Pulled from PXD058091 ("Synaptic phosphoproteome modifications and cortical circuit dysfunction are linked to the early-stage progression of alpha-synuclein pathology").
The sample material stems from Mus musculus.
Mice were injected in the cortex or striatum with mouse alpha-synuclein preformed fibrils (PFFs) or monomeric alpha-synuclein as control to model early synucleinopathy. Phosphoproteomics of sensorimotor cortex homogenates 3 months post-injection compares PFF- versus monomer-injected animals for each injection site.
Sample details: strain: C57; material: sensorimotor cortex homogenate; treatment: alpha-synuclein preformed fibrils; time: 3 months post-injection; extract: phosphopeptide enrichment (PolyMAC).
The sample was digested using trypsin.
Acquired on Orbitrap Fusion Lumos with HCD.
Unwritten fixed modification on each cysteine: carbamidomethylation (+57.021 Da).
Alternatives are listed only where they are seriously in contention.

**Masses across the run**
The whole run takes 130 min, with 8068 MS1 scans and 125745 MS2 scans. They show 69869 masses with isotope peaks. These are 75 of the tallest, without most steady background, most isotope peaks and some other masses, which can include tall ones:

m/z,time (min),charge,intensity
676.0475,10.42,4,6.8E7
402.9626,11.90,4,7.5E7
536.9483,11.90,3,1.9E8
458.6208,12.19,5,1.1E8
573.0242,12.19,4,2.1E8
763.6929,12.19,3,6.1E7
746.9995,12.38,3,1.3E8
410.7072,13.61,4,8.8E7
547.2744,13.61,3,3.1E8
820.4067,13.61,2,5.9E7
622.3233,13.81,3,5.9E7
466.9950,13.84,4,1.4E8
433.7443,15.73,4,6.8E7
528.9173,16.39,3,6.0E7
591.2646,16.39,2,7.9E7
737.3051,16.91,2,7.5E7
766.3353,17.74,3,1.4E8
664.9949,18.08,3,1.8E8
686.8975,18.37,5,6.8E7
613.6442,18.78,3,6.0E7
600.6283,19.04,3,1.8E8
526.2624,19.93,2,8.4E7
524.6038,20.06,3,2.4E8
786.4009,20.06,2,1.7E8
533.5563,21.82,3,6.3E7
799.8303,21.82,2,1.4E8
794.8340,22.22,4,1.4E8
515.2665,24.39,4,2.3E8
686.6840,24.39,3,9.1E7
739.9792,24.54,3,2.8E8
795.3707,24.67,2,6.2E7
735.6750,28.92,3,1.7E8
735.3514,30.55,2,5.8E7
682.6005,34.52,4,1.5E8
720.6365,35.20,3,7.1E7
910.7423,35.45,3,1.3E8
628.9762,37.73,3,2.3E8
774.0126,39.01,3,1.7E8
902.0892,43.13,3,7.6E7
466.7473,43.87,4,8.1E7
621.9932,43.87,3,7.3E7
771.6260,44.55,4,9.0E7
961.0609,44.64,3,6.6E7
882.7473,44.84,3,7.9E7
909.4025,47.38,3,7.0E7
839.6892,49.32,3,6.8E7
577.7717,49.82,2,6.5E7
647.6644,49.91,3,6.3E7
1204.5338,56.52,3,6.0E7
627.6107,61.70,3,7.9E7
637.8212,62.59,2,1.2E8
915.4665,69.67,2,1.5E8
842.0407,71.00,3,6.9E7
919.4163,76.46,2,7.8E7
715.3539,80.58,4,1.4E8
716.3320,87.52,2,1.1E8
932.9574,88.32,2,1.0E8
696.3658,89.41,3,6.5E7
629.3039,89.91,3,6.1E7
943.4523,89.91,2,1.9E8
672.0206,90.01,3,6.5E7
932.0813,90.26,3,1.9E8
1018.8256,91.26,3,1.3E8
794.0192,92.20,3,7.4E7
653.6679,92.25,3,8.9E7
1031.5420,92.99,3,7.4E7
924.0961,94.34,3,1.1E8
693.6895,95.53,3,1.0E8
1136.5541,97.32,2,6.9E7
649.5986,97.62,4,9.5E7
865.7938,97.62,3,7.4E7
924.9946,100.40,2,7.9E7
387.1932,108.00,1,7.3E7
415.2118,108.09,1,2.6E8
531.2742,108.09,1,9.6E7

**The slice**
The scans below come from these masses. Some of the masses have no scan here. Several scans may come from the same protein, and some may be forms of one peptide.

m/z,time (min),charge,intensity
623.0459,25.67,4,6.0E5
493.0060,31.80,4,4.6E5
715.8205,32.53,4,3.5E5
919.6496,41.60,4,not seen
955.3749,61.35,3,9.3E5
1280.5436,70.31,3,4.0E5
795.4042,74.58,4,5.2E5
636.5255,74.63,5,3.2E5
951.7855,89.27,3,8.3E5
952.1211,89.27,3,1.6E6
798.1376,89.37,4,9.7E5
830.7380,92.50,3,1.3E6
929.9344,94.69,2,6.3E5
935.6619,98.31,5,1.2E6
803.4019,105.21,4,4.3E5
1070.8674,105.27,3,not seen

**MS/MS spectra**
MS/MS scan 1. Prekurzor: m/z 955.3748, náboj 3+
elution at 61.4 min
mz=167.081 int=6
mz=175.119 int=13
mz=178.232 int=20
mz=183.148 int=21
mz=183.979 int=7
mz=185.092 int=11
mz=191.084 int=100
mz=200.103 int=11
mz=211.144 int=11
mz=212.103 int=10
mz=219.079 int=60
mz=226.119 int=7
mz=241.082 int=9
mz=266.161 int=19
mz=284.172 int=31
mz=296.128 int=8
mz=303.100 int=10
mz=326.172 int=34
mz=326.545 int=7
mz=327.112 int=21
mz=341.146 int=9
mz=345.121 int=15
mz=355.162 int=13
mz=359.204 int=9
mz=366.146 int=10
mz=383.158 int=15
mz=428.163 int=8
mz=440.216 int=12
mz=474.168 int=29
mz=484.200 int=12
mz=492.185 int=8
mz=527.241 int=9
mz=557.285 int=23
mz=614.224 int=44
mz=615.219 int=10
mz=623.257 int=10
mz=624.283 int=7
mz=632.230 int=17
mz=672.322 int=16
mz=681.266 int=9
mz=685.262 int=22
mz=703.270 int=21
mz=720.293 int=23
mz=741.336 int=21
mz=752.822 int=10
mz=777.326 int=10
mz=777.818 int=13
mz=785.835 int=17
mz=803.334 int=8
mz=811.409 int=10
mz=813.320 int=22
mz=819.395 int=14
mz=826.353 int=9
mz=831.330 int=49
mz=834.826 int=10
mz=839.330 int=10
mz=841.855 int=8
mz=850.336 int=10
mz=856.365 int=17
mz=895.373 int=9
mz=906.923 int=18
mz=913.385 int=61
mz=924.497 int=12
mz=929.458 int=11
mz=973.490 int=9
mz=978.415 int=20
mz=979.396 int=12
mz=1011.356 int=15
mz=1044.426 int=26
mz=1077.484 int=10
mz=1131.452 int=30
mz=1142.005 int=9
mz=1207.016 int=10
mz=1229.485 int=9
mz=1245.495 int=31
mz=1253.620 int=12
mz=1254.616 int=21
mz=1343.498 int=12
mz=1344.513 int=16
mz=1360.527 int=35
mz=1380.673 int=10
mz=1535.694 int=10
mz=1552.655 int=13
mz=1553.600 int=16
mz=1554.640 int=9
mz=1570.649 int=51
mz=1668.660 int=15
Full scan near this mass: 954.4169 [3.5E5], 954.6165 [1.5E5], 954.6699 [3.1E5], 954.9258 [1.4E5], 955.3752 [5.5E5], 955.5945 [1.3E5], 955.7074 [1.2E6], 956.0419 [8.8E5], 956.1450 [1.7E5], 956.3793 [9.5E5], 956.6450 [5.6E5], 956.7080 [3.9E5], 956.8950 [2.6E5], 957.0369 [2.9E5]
Best match: SMFPSCEGTAQPLDNSMGDS(ph)DCLHK
Assignment confidence: almost certain
Peak assignments: 167.081 [int PS-H2O] | 183.148 [int PL-CO] | 185.092 [int PS] | 191.084 [a2] | 200.103 [int AQ] | 211.144 [int PL] | 219.079 [b2] | 226.119 [int QP] | 266.161 [y2-H2O] | 284.172 [y2] | 326.172 [int PLD] | 327.112 [int PSC-H2O] | 345.121 [int PSC] | 366.146 [b3] | 440.216 [int PLDN] | 474.168 [int PSCE] | 557.285 [y4] | 615.219 [y10++] | 623.257 [y11-H3PO4++] | 632.230 [int PSCEGT] | 672.322 [y5] | 741.336 [y6-H3PO4] | 785.835 [y14-H3PO4++] | 834.826 [y14++] | 856.365 [y7-H3PO4] | 913.385 [y8-H3PO4] | 1011.356 [y8] | 1044.426 [y9-H3PO4] | 1131.452 [y10-H3PO4] | 1245.495 [y11-H3PO4] | 1343.498 [y11] | 1344.513 [y11 isotope] | 1360.527 [y12-H3PO4] | 1553.600 [y13-H2O] | 1570.649 [y14-H3PO4] | 1668.660 [y14]

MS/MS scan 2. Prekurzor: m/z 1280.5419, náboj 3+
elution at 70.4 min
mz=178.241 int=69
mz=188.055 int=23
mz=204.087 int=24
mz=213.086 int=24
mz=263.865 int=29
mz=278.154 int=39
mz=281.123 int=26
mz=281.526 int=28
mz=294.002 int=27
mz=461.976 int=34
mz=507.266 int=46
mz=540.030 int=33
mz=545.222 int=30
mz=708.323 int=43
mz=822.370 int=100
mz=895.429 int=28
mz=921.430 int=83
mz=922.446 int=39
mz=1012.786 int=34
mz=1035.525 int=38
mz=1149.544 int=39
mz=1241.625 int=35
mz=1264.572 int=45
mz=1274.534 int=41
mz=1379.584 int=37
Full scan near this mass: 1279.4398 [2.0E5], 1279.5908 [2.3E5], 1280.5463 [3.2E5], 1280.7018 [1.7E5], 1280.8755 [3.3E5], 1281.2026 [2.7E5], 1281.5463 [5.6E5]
Best match: QTSDSS(ph)VGVNHVSSTTSLGEDYEDDDLVNSDEVMK
Assignment confidence: less likely
Other candidates: QTSDS(ph)SVGVNHVSSTTSLGEDYEDDDLVNSDEVMK, less likely; QTS(ph)DSSVGVNHVSSTTSLGEDYEDDDLVNSDEVMK, less likely; QTSDSSVGVNHVSSTTS(ph)LGEDYEDDDLVNSDEVMK, less likely
The site of the modification is ambiguous.
Peak assignments (top candidate): 213.086 [b2-NH3] | 278.154 [y2] | 708.323 [y6] | 822.370 [y7] | 921.430 [y8] | 1149.544 [y10] | 1264.572 [y11] | 1274.534 [precursor-H2O+++] | 1379.584 [y12]

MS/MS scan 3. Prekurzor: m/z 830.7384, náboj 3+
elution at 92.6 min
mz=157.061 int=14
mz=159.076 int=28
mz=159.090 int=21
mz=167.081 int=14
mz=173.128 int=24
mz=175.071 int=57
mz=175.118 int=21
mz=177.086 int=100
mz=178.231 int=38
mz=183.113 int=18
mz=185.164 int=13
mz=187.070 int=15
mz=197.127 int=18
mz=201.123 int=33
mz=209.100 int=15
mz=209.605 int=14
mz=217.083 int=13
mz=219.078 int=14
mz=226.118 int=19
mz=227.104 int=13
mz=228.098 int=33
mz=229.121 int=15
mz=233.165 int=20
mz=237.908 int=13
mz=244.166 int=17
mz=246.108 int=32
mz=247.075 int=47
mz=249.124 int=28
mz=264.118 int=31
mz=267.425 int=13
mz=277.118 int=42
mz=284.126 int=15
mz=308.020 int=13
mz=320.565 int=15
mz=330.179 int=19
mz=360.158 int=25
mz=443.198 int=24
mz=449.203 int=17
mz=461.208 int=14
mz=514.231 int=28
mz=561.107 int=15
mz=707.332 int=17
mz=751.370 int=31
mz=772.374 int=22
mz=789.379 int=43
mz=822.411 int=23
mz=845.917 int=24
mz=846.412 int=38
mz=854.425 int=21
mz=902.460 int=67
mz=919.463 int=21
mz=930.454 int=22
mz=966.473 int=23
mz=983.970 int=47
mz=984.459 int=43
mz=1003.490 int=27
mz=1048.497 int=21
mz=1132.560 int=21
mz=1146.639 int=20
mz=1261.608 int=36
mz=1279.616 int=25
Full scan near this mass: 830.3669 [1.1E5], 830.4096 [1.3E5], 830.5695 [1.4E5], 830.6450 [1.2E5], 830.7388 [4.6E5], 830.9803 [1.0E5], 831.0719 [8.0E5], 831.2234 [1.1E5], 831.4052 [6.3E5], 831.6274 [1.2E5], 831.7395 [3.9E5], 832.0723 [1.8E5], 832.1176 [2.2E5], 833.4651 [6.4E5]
Best match: MDLTAKELTEEKETAFEFLSSA
Assignment confidence: almost certain
Peak assignments: 157.061 [int SS-H2O] | 159.076 [y2-H2O] | 173.128 [int LS-CO] | 175.071 [int SS] | 177.086 [y2] | 183.113 [int LS-H2O] | 201.123 [int LS] | 219.078 [a2] | 229.121 [int DL] | 246.108 [y3-H2O] | 247.075 [b2] | 249.124 [int FE-CO] | 264.118 [y3] | 277.118 [int FE] | 360.158 [b3] | 443.198 [b4-H2O] | 449.203 [int ETAF] | 461.208 [b4] | 514.231 [b5-H2O] | 751.370 [b13-NH3++] | 789.379 [b7] | 845.917 [b15++] | 846.412 [b15++ isotope] | 902.460 [b8] | 919.463 [b16++] | 983.970 [b17++] | 1048.497 [b18-H2O++] | 1132.560 [b10] | 1261.608 [b11]

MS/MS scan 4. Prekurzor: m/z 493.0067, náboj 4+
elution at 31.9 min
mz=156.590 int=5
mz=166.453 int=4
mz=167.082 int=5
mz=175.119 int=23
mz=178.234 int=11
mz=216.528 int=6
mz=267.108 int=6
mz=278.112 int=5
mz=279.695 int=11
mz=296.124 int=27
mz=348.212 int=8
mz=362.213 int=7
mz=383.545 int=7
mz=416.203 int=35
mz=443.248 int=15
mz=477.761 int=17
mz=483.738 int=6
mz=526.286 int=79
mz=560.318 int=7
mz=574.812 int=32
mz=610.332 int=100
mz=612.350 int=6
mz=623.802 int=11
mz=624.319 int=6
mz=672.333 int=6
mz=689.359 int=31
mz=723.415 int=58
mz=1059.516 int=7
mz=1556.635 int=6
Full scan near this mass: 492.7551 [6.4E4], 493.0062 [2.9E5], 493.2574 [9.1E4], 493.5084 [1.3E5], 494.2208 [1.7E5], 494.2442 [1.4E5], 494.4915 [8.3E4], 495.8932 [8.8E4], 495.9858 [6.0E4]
Best match: ALRPGDLPPS(ph)PDDVKRR
Assignment confidence: highly likely
Peak assignments: 175.119 [y1] | 279.695 [y4++] | 362.213 [b7++] | 416.203 [y10+++] | 443.248 [y7++] | 477.761 [y8-H3PO4++] | 526.286 [y9-H3PO4++] | 574.812 [y10-H3PO4++] | 610.332 [b6] | 623.802 [y10++] | 723.415 [b7]

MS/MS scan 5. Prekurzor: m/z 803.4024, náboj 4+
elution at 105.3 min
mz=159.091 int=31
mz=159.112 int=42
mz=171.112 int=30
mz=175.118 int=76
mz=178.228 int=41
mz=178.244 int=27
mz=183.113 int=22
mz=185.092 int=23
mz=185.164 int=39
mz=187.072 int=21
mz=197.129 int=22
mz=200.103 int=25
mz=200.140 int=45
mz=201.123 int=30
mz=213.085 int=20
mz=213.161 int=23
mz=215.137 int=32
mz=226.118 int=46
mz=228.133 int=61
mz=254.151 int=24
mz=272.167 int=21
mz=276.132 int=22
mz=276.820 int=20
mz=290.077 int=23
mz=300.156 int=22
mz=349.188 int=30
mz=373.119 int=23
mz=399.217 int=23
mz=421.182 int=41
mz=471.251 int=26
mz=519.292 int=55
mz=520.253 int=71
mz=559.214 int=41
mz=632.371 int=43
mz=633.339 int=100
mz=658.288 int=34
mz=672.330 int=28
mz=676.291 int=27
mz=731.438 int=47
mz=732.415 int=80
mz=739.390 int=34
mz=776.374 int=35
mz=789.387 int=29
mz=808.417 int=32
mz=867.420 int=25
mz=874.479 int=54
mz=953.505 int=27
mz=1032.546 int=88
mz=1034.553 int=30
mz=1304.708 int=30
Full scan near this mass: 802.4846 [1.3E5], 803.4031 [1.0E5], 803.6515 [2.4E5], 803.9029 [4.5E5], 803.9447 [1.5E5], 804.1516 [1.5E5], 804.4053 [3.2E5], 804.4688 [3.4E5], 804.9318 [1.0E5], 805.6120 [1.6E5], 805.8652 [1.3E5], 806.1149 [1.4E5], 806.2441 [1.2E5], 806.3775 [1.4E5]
Best match: SVCETVLMDFDALVQAQTGLGTAAVIVMDR
Assignment confidence: highly likely
Peak assignments: 159.112 [a2] | 175.118 [y1] | 228.133 [int GLG] | 300.156 [int DAL] | 421.182 [y3] | 520.253 [y4] | 559.214 [b5-H2O] | 633.339 [y5] | 658.288 [b6-H2O] | 676.291 [b6] | 732.415 [y6] | 789.387 [b7] | 874.479 [y8] | 1032.546 [y10]

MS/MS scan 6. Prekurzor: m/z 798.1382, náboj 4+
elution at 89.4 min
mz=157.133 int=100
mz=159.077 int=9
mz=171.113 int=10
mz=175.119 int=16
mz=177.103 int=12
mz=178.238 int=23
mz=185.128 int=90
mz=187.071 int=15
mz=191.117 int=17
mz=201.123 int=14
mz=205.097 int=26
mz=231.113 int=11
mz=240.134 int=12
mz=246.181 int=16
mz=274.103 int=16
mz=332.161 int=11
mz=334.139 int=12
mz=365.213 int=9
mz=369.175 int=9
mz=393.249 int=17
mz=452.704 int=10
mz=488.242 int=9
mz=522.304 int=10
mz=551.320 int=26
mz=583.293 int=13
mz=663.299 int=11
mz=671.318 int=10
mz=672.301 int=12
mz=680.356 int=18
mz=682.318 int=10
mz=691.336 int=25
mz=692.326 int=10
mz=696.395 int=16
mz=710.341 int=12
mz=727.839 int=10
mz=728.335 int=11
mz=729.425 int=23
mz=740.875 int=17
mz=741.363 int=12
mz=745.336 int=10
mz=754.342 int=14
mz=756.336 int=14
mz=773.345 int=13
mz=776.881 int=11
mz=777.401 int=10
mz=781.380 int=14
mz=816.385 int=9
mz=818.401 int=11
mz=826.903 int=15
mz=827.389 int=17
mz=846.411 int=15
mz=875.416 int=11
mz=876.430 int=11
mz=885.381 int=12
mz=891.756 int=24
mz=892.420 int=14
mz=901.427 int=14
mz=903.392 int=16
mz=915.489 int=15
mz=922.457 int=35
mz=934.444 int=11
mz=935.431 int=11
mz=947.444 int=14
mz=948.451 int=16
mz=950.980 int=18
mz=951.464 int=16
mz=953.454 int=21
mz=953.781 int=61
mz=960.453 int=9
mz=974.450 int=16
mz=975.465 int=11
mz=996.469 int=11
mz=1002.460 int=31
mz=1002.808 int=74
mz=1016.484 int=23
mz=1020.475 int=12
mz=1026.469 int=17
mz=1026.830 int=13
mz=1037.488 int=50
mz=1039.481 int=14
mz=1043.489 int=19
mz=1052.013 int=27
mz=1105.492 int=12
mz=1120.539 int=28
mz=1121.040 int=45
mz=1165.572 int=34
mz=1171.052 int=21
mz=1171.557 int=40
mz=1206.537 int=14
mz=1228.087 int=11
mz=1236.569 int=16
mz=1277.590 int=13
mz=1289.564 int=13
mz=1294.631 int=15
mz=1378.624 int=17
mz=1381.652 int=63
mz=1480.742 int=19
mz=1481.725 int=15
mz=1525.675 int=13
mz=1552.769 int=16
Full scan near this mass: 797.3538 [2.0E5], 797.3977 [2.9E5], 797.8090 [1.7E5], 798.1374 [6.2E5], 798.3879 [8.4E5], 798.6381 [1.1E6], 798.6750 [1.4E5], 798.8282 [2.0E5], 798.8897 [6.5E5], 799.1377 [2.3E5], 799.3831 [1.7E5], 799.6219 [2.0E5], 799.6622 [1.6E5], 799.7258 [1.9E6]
Best match: LAFGESLMTHAMTFTAVSEKDNQEGTFVK
Assignment confidence: almost certain
Peak assignments: 157.133 [a2] | 159.077 [int GT] | 171.113 [int AV] | 177.103 [int FG-CO] | 185.128 [b2] | 187.071 [int GE] | 201.123 [int SL] | 205.097 [int FG] | 246.181 [y2] | 274.103 [int GES] | 332.161 [int SLM] | 334.139 [int FGE] | 393.249 [y3] | 551.320 [y5] | 583.293 [y10++] | 680.356 [y6] | 682.318 [y12-H2O++] | 691.336 [y12++] | 740.875 [y13++] | 818.401 [y15-NH3++] | 826.903 [y15++] | 846.411 [b16-H2O++] | 922.457 [y8] | 934.444 [y25+++] | 948.451 [b18++] | 950.980 [y17++] | 953.454 [y26+++] | 953.781 [y26+++ isotope] | 1002.460 [y27+++] | 1016.484 [y18++] | 1020.475 [y9-NH3] | 1037.488 [y9] | 1043.489 [y19-NH3++] | 1052.013 [y19++] | 1120.539 [y20++] | 1121.040 [y20++ isotope] | 1165.572 [y10] | 1171.052 [y21++] | 1171.557 [y21++ isotope] | 1228.087 [y22-NH3++] | 1236.569 [y22++] | 1277.590 [y11-NH3] | 1294.631 [y11] | 1381.652 [y12] | 1480.742 [y13]

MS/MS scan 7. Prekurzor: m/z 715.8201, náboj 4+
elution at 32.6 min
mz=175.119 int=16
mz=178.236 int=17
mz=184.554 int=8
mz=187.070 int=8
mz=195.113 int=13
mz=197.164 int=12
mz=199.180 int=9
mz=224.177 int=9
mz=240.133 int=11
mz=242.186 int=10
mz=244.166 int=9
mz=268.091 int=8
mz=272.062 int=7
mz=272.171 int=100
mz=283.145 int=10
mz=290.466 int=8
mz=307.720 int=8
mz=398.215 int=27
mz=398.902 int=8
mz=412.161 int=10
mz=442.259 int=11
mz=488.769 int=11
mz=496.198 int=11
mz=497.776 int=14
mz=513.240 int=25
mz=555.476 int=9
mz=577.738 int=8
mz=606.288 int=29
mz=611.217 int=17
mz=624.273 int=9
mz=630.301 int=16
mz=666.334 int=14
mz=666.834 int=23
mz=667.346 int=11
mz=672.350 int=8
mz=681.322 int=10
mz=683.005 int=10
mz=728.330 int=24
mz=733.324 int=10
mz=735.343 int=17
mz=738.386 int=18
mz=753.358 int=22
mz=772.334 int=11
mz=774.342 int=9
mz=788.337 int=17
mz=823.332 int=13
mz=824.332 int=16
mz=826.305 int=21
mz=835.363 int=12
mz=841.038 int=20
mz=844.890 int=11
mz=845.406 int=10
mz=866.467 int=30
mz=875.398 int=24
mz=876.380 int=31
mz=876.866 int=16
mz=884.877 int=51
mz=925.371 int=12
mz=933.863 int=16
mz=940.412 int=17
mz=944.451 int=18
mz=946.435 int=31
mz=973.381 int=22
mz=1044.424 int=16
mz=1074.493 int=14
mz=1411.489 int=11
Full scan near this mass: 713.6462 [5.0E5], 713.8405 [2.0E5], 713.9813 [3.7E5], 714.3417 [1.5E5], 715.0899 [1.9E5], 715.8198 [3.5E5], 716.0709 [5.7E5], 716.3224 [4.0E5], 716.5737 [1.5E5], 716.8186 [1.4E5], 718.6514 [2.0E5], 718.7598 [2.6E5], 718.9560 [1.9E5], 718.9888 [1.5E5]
Best match: KIFYGEKQPEDESHQAFSQN(deam)GS(ph)PR
Assignment confidence: highly likely
Peak assignments: 175.119 [y1] | 187.070 [int GE] | 224.177 [b2-H2O] | 242.186 [b2] | 272.171 [y2] | 398.215 [y4-H3PO4] | 488.769 [b8-H2O++] | 496.198 [y4] | 497.776 [b8++] | 513.240 [y5-H3PO4] | 577.738 [y10-H2O++] | 606.288 [b15+++] | 611.217 [y5] | 728.330 [y7-H3PO4] | 738.386 [b6] | 826.305 [y7] | 844.890 [b14++] | 866.467 [b7] | 875.398 [y8-H3PO4] | 884.877 [y16-H3PO4++] | 925.371 [y16-NH3++] | 933.863 [y16++] | 944.451 [b16++] | 946.435 [y9-H3PO4] | 973.381 [y8] | 1044.424 [y9] | 1074.493 [y10-H3PO4]

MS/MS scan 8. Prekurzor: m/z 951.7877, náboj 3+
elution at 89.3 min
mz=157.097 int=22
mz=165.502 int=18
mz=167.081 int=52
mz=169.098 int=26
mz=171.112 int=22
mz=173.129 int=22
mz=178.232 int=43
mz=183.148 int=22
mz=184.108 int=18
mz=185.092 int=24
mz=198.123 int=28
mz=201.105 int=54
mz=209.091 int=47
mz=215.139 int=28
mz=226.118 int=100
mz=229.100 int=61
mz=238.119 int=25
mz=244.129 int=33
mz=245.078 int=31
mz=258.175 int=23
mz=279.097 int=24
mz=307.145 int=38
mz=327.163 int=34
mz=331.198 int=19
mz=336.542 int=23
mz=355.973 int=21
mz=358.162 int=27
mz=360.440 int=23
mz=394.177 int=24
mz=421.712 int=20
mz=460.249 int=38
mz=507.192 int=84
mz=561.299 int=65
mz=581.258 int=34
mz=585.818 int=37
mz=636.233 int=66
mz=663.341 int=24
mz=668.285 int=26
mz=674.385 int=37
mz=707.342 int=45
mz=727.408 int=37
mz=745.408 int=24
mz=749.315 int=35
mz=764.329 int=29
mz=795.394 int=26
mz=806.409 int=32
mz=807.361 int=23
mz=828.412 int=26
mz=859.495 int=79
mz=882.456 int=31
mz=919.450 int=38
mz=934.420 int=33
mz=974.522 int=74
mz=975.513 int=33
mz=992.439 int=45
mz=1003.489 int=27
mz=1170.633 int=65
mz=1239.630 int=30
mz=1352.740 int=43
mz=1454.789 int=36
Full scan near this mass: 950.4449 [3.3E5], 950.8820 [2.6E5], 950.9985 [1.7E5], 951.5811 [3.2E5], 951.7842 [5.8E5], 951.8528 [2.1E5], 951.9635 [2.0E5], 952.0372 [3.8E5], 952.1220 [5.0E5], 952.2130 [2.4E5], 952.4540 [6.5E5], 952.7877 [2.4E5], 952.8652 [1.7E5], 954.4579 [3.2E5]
Best match: DKPMYDEIFYTLS(ph)PVDGKITGANAK
Assignment confidence: more likely than not
Other candidates: DKPMYDEIFYT(ph)LSPVDGKITGANAK, less likely
The site of the modification is ambiguous.
Peak assignments (top candidate): 226.118 [b2-H2O] | 244.129 [b2] | 460.249 [y5] | 507.192 [int PMYD] | 561.299 [y6] | 585.818 [y12++] | 636.233 [int PMYDE] | 674.385 [y7] | 727.408 [y15-H3PO4++] | 749.315 [int PMYDEI] | 859.495 [y9] | 882.456 [y17-H3PO4++] | 974.522 [y10] | 992.439 [b8] | 1170.633 [y12] | 1352.740 [y14-H3PO4]

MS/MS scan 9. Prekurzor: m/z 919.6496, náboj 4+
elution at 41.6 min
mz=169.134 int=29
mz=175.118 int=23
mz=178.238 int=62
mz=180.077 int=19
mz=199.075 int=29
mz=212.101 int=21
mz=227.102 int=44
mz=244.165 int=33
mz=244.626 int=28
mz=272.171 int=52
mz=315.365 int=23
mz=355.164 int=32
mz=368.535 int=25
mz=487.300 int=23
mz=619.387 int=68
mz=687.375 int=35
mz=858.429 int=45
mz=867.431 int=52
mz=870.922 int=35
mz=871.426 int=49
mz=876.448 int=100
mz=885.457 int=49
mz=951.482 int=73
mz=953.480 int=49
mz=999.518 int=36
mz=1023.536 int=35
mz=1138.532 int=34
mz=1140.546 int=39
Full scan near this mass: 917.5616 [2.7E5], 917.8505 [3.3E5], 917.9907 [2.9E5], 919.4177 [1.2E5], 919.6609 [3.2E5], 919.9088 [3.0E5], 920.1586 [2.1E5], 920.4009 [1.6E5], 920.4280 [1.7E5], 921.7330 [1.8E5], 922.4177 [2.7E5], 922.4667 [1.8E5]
Best match: no peptide assigned

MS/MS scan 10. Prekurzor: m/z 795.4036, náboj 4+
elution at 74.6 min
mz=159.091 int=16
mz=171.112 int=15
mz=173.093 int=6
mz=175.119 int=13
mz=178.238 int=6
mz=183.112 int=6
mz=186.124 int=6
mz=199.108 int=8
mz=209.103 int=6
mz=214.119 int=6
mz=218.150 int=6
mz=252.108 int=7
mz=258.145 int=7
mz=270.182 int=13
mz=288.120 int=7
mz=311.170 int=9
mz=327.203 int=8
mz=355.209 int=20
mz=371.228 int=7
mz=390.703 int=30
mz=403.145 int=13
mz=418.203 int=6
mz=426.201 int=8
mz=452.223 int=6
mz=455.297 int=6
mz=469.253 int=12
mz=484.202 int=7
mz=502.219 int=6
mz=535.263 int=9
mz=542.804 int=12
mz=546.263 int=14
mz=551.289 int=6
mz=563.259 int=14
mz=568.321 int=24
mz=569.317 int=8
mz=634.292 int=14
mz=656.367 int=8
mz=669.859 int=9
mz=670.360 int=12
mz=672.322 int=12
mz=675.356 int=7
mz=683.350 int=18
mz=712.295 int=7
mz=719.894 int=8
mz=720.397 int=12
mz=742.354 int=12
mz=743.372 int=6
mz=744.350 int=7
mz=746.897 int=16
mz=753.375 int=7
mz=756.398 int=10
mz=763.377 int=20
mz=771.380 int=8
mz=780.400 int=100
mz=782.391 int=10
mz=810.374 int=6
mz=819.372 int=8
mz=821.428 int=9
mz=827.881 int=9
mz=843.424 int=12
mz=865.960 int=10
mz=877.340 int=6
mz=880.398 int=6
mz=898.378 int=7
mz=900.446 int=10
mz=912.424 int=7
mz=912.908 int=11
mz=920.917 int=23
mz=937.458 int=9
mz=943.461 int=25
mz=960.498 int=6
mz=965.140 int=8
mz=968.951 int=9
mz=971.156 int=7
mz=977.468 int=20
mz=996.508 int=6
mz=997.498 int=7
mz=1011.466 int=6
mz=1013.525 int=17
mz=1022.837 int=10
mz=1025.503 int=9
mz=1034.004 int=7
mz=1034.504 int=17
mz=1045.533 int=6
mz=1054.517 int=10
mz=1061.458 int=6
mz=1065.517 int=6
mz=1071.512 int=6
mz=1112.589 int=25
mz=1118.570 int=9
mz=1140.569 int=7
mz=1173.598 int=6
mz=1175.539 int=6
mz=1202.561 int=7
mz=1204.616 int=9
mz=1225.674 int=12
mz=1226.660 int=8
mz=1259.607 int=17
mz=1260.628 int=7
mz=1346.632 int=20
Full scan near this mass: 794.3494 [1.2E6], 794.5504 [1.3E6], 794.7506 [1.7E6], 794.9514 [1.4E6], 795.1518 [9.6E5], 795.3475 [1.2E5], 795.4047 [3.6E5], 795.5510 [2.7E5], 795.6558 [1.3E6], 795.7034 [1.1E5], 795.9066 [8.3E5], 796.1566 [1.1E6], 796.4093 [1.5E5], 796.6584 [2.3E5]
Best match: LGVTADDVKNVIIWGNHSSTQYPDVNHAK
Assignment confidence: almost certain
Peak assignments: 159.091 [immonium W] | 171.112 [b2] | 173.093 [int TA] | 186.124 [int NV-CO] | 209.103 [int HA] | 214.119 [int NV] | 218.150 [y2] | 252.108 [int NH] | 258.145 [int GVT] | 270.182 [b3] | 288.120 [int TAD] | 327.203 [int NVI] | 355.209 [y3] | 371.228 [b4] | 390.703 [y7++] | 403.145 [int TADD] | 426.201 [int PDVN] | 452.223 [y4-NH3] | 455.297 [int KNVI] | 469.253 [y4] | 551.289 [y5-NH3] | 563.259 [int PDVNH] | 568.321 [y5] | 634.292 [int PDVNHA] | 672.322 [b7] | 683.350 [y6] | 742.354 [y13++] | 753.375 [b8-H2O] | 763.377 [y7-NH3] | 771.380 [b8] | 780.400 [y7] | 819.372 [y15-NH3++] | 827.881 [y15++] | 912.424 [y16-NH3++] | 920.917 [y16++] | 943.461 [y8] | 960.498 [b18++] | 968.951 [y17-NH3++] | 977.468 [y17++] | 996.508 [b10-NH3] | 1013.525 [b10] | 1025.503 [y18-NH3++] | 1034.004 [y18++] | 1034.504 [y18++ isotope] | 1045.533 [b20-H2O++] | 1071.512 [y9] | 1112.589 [b11] | 1118.570 [b21++] | 1140.569 [y20++] | 1204.616 [y21++] | 1225.674 [b12] | 1259.607 [y11] | 1346.632 [y12]

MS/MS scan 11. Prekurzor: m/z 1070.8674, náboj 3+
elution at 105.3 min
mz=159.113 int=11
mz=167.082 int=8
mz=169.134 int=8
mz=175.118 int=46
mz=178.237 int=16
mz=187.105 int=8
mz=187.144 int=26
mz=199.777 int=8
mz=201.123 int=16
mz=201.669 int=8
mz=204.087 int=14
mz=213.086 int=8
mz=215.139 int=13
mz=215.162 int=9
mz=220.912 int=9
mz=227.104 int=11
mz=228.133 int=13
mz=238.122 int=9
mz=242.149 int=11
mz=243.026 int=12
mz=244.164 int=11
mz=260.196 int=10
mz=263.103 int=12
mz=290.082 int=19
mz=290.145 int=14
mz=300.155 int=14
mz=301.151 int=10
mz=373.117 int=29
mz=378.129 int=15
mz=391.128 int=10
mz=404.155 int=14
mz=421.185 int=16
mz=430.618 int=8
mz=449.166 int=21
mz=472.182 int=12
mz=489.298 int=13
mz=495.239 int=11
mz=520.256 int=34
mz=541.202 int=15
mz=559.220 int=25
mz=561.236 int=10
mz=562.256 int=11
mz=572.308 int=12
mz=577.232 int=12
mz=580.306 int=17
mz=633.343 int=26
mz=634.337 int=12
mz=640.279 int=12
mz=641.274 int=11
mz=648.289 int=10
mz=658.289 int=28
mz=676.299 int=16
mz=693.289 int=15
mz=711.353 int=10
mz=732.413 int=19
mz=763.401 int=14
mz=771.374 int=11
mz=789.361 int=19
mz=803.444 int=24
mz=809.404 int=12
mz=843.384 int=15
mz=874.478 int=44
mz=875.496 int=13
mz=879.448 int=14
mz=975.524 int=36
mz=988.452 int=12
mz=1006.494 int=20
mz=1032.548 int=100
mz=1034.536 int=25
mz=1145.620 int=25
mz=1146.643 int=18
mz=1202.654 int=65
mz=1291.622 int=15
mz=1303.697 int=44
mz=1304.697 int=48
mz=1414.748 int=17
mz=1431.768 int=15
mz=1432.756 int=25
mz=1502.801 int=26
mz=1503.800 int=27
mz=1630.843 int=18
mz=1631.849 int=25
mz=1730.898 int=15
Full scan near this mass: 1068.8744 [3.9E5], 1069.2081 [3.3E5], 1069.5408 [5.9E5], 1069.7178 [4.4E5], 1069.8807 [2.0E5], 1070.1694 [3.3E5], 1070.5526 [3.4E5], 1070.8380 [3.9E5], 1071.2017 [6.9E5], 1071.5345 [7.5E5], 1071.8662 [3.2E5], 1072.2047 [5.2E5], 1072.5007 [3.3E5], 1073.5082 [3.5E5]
The same neutral mass as scan 5, in a different charge state and at about the same time. Shared peaks include that scan's b6, y1, y3, y4, y5, y6, y8 and y10.
Best match: SVCETVLMDFDALVQAQTGLGTAAVIVMDR
Assignment confidence: almost certain
Peak assignments: 159.113 [a2] | 175.118 [y1] | 187.105 [b2] | 201.123 [int TV] | 228.133 [int VQ] | 242.149 [int AAV] | 263.103 [int DF] | 290.082 [int CE] | 290.145 [y2] | 300.155 [int DAL] | 301.151 [int AQT] | 373.117 [int CET-H2O] | 378.129 [int DFD] | 391.128 [int CET] | 404.155 [y3-NH3] | 421.185 [y3] | 449.166 [int DFDA] | 520.256 [y4] | 559.220 [b5-H2O] | 577.232 [b5] | 633.343 [y5] | 658.289 [b6-H2O] | 676.299 [b6] | 732.413 [y6] | 771.374 [b7-H2O] | 803.444 [y7] | 874.478 [y8] | 975.524 [y9] | 1032.548 [y10] | 1145.620 [y11] | 1202.654 [y12] | 1303.697 [y13] | 1304.697 [y13 isotope] | 1414.748 [y14-NH3] | 1431.768 [y14] | 1432.756 [y27++] | 1502.801 [y15] | 1503.800 [y15 isotope] | 1630.843 [y16] | 1631.849 [y16 isotope]

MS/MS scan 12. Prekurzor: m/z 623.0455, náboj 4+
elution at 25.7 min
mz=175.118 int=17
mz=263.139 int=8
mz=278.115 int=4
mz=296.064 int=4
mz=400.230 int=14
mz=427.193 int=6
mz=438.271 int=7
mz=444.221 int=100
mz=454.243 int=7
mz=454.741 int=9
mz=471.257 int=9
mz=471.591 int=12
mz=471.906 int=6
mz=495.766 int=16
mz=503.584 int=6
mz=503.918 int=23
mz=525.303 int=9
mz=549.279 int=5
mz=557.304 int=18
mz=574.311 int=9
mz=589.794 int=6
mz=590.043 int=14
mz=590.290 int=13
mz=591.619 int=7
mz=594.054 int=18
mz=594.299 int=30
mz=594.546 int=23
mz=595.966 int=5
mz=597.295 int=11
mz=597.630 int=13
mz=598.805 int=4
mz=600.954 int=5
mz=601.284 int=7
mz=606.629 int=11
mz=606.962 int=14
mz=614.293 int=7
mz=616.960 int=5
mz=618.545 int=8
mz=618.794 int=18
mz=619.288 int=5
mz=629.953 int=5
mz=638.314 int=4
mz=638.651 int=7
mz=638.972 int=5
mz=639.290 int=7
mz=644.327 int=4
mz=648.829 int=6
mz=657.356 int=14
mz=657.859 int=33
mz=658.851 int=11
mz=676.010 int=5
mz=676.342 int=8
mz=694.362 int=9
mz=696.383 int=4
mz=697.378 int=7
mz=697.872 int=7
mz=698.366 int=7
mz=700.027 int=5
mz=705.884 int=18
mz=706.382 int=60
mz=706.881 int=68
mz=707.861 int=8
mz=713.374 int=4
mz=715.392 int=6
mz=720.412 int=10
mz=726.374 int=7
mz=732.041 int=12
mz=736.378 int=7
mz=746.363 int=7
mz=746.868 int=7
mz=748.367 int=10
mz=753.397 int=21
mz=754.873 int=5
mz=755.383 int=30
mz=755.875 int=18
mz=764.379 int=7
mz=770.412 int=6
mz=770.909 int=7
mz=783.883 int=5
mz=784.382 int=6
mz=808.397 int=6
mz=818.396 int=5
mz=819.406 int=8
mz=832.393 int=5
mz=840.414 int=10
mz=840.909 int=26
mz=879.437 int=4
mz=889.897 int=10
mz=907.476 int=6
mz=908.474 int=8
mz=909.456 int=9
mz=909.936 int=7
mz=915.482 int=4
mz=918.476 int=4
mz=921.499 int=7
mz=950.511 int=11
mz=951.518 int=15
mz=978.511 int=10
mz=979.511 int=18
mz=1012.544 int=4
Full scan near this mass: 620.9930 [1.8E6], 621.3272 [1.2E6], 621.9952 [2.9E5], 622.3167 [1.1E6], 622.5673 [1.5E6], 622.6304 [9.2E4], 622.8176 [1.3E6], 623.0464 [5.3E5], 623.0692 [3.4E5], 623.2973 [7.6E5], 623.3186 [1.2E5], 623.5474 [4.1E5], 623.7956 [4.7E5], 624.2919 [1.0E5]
Best match: QS(ph)PALQHRPMGQAQANHIPGDR
Assignment confidence: highly likely
Peak assignments: 175.118 [y1] | 296.064 [b2] | 427.193 [y4-NH3] | 444.221 [y4] | 549.279 [y20++++] | 557.304 [y5] | 618.545 [precursor-H2O++++] | 618.794 [precursor-NH3++++] | 638.314 [y17+++] | 638.651 [y17+++ isotope] | 676.010 [y18+++] | 676.342 [y18+++ isotope] | 694.362 [y6] | 732.041 [y20+++] | 746.363 [y14++] | 746.868 [y14++ isotope] | 808.397 [y7] | 879.437 [y8] | 889.897 [b16-NH3++]

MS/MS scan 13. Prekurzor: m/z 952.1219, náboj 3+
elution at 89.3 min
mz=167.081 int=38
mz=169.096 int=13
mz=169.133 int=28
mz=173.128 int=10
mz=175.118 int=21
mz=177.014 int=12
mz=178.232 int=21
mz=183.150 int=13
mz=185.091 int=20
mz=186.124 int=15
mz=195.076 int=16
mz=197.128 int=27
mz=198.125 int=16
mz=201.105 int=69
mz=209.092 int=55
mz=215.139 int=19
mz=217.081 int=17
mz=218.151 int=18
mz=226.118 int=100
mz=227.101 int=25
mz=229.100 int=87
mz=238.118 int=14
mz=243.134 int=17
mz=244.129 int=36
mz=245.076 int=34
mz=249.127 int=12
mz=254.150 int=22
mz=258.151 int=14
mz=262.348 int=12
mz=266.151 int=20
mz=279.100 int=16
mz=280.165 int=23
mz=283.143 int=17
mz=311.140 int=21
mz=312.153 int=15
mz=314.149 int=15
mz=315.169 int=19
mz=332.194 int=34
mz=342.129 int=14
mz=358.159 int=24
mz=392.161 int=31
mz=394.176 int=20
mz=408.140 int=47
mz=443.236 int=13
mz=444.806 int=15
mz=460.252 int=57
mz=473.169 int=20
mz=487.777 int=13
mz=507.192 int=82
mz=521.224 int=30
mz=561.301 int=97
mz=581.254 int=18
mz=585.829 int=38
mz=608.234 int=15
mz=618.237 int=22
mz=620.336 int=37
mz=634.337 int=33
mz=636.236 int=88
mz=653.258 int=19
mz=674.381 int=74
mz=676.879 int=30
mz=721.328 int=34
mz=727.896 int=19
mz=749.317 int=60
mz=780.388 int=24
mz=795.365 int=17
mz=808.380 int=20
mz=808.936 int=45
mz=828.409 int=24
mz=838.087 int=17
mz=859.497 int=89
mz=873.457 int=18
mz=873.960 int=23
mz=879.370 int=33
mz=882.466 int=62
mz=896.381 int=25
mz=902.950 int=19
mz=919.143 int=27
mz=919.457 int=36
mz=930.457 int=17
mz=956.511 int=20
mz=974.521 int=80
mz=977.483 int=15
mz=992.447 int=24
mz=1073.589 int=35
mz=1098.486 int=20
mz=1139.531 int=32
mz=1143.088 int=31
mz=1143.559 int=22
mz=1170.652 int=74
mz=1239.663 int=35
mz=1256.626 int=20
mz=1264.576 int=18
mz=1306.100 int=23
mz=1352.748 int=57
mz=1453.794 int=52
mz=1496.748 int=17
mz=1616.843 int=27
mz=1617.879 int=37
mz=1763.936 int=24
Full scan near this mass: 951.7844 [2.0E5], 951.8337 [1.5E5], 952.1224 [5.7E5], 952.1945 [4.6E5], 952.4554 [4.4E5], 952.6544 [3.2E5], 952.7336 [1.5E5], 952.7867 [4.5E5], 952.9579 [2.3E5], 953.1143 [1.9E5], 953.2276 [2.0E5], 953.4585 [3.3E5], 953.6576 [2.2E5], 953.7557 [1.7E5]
Best match: DKPMYDEIFYTLS(ph)PVDGKITGANAK selected as M+1
Assignment confidence: almost certain
Peak assignments: 169.133 [int PV-CO] | 186.124 [int GK] | 197.128 [int PV] | 201.105 [int PM-CO] | 215.139 [int TL] | 217.081 [int DE-CO] | 218.151 [y2] | 226.118 [b2-H2O] | 227.101 [b2-NH3] | 229.100 [int PM] | 243.134 [int EI] | 244.129 [b2] | 245.076 [int DE] | 279.100 [int YD] | 283.143 [int FY-CO] | 311.140 [int FY] | 314.149 [int GANA] | 315.169 [y3-NH3] | 332.194 [y3] | 358.159 [int DEI] | 408.140 [int YDE] | 460.252 [y5] | 507.192 [int PMYD] | 521.224 [int YDEI] | 561.301 [y6] | 585.829 [y12++] | 620.336 [y13-H3PO4++] | 636.236 [int PMYDE] | 674.381 [y7] | 676.879 [y14-H3PO4++] | 749.317 [int PMYDEI] | 808.936 [y16-H3PO4++] | 859.497 [y9] | 879.370 [b7] | 882.466 [y17-H3PO4++] | 919.143 [precursor-H3PO4+++] | 956.511 [y10-H2O] | 974.521 [y10] | 992.447 [b8] | 1073.589 [y11] | 1170.652 [y12] | 1239.663 [y13-H3PO4] | 1256.626 [y23-H3PO4++] | 1352.748 [y14-H3PO4] | 1453.794 [y15-H3PO4] | 1616.843 [y16-H3PO4] | 1763.936 [y17-H3PO4]

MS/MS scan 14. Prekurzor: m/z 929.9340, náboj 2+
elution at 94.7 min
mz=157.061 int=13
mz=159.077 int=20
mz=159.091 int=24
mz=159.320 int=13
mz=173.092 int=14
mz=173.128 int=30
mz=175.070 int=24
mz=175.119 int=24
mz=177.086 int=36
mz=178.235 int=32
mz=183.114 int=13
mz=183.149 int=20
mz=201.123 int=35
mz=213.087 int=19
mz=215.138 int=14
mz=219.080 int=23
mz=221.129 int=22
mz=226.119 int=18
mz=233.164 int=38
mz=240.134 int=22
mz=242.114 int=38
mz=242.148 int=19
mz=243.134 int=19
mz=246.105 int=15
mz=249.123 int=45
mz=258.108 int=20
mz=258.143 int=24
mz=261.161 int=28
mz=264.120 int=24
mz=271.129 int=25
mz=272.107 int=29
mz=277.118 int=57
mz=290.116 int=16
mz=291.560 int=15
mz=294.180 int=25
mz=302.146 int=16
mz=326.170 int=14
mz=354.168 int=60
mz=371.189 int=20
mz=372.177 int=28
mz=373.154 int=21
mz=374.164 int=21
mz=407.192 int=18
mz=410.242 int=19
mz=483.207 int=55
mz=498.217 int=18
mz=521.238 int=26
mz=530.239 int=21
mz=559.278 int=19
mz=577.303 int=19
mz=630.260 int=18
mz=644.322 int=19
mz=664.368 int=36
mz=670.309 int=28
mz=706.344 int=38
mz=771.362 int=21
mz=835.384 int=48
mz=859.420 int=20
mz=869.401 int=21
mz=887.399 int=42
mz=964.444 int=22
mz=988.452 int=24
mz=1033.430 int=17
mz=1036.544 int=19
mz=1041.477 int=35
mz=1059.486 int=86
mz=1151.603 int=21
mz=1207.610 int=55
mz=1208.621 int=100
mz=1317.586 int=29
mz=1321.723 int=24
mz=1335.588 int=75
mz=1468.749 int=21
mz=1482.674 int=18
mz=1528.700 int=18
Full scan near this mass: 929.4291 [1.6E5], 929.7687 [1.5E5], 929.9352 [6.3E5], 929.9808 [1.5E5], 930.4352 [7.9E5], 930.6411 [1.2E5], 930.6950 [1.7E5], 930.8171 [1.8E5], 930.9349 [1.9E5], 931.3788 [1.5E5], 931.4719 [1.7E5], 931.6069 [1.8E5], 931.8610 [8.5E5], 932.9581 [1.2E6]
Against scan 3, the neutral mass is about 631.34 Da lighter. Recurring here: that scan's y2 and y3. Shifted by that mass, divided by the ion's charge: that scan's b11 to 630.260 (b5 here), b15++ to 530.239 (b9++ here).
Best match: (fo)-ELTEEKETAFEFLSSA
Assignment confidence: highly likely
Peak assignments: 159.077 [y2-H2O] | 177.086 [y2] | 243.134 [a2] | 246.105 [y3-H2O] | 264.120 [y3] | 271.129 [b2] | 354.168 [b3-H2O] | 372.177 [b3] | 483.207 [b4-H2O] | 521.238 [b9-H2O++] | 530.239 [b9++] | 630.260 [b5] | 869.401 [b7-H2O] | 887.399 [b7] | 988.452 [b8] | 1041.477 [b9-H2O] | 1059.486 [b9] | 1317.586 [b11-H2O] | 1335.588 [b11] | 1482.674 [b12]

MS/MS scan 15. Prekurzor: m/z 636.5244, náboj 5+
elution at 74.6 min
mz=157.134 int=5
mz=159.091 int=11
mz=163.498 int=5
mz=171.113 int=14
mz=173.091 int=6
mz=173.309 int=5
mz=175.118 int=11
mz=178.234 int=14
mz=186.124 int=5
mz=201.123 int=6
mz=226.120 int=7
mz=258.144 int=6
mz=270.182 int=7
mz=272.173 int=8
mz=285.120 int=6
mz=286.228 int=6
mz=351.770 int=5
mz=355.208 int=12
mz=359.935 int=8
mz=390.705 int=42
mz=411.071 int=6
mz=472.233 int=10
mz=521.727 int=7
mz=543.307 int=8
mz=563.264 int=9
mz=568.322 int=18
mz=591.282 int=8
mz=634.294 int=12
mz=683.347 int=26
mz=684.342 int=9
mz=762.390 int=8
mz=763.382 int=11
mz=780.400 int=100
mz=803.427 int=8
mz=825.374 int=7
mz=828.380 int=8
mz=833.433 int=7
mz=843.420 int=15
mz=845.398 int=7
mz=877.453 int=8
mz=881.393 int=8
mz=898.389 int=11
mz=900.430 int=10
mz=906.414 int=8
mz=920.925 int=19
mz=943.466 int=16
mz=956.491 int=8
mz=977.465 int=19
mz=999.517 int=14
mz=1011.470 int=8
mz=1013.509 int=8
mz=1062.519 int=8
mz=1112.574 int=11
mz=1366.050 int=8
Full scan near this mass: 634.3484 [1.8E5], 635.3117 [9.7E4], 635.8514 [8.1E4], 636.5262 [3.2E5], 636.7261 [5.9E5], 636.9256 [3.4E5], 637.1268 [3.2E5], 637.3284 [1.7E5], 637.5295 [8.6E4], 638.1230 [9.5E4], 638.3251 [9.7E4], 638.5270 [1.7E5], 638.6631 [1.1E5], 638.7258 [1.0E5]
Same neutral mass as scan 10, in a different charge state and at about the same time. The peaks in common include scan 10's y3, y5, y6, y7, y7++, y8, y16++ and y17++.
Best match: LGVTADDVKNVIIWGNHSSTQYPDVNHAK
Assignment confidence: highly likely
Peak assignments: 159.091 [immonium W] | 171.113 [b2] | 173.091 [int TA] | 201.123 [y2-NH3] | 258.144 [int GVT] | 270.182 [b3] | 355.208 [y3] | 390.705 [y7++] | 472.233 [y8++] | 568.322 [y5] | 634.294 [int PDVNHA] | 683.347 [y6] | 762.390 [y7-H2O] | 763.382 [y7-NH3] | 780.400 [y7] | 920.925 [y16++] | 943.466 [y8] | 977.465 [y17++]

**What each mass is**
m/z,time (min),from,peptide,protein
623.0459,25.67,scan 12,QS(ph)PALQHRPMGQAQANHIPGDR,Magi3
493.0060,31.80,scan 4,ALRPGDLPPS(ph)PDDVKRR,Trim3
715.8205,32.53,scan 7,KIFYGEKQPEDESHQAFSQN(deam)GS(ph)PR,Magi3
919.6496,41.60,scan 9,unknown,-
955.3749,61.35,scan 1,SMFPSCEGTAQPLDNSMGDS(ph)DCLHK,Cnr1
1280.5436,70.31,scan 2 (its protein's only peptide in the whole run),QTSDSS(ph)VGVNHVSSTTSLGEDYEDDDLVNSDEVMK (only a guess),"Atl2, if the peptide is right (rests on one peptide)"
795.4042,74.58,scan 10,LGVTADDVKNVIIWGNHSSTQYPDVNHAK,Mdh1
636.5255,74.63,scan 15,LGVTADDVKNVIIWGNHSSTQYPDVNHAK,Mdh1
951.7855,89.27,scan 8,DKPMYDEIFYTLS(ph)PVDGKITGANAK (site uncertain),Ehd3
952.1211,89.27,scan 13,DKPMYDEIFYTLS(ph)PVDGKITGANAK selected as M+1,Ehd3
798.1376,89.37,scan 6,LAFGESLMTHAMTFTAVSEKDNQEGTFVK,Blmh
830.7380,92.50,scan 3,MDLTAKELTEEKETAFEFLSSA,Mdh1
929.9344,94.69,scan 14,(fo)-ELTEEKETAFEFLSSA,Mdh1
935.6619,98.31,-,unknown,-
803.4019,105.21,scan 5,SVCETVLMDFDALVQAQTGLGTAAVIVMDR,Ndufv1
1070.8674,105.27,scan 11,SVCETVLMDFDALVQAQTGLGTAAVIVMDR,Ndufv1

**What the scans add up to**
- Scans 3, 10, 14 and 15: 3 peptides of Malate dehydrogenase, cytoplasmic (Mdh1, P14152). These scans cover residues 171-199 and 313-334 of its 334 residues.
- Scans 7 and 12: 2 peptides of Membrane-associated guanylate kinase, WW and PDZ domain-containing protein 3 (Magi3, Q9EQJ9). These scans cover residues 812-835 and 953-974 of its 1476 residues.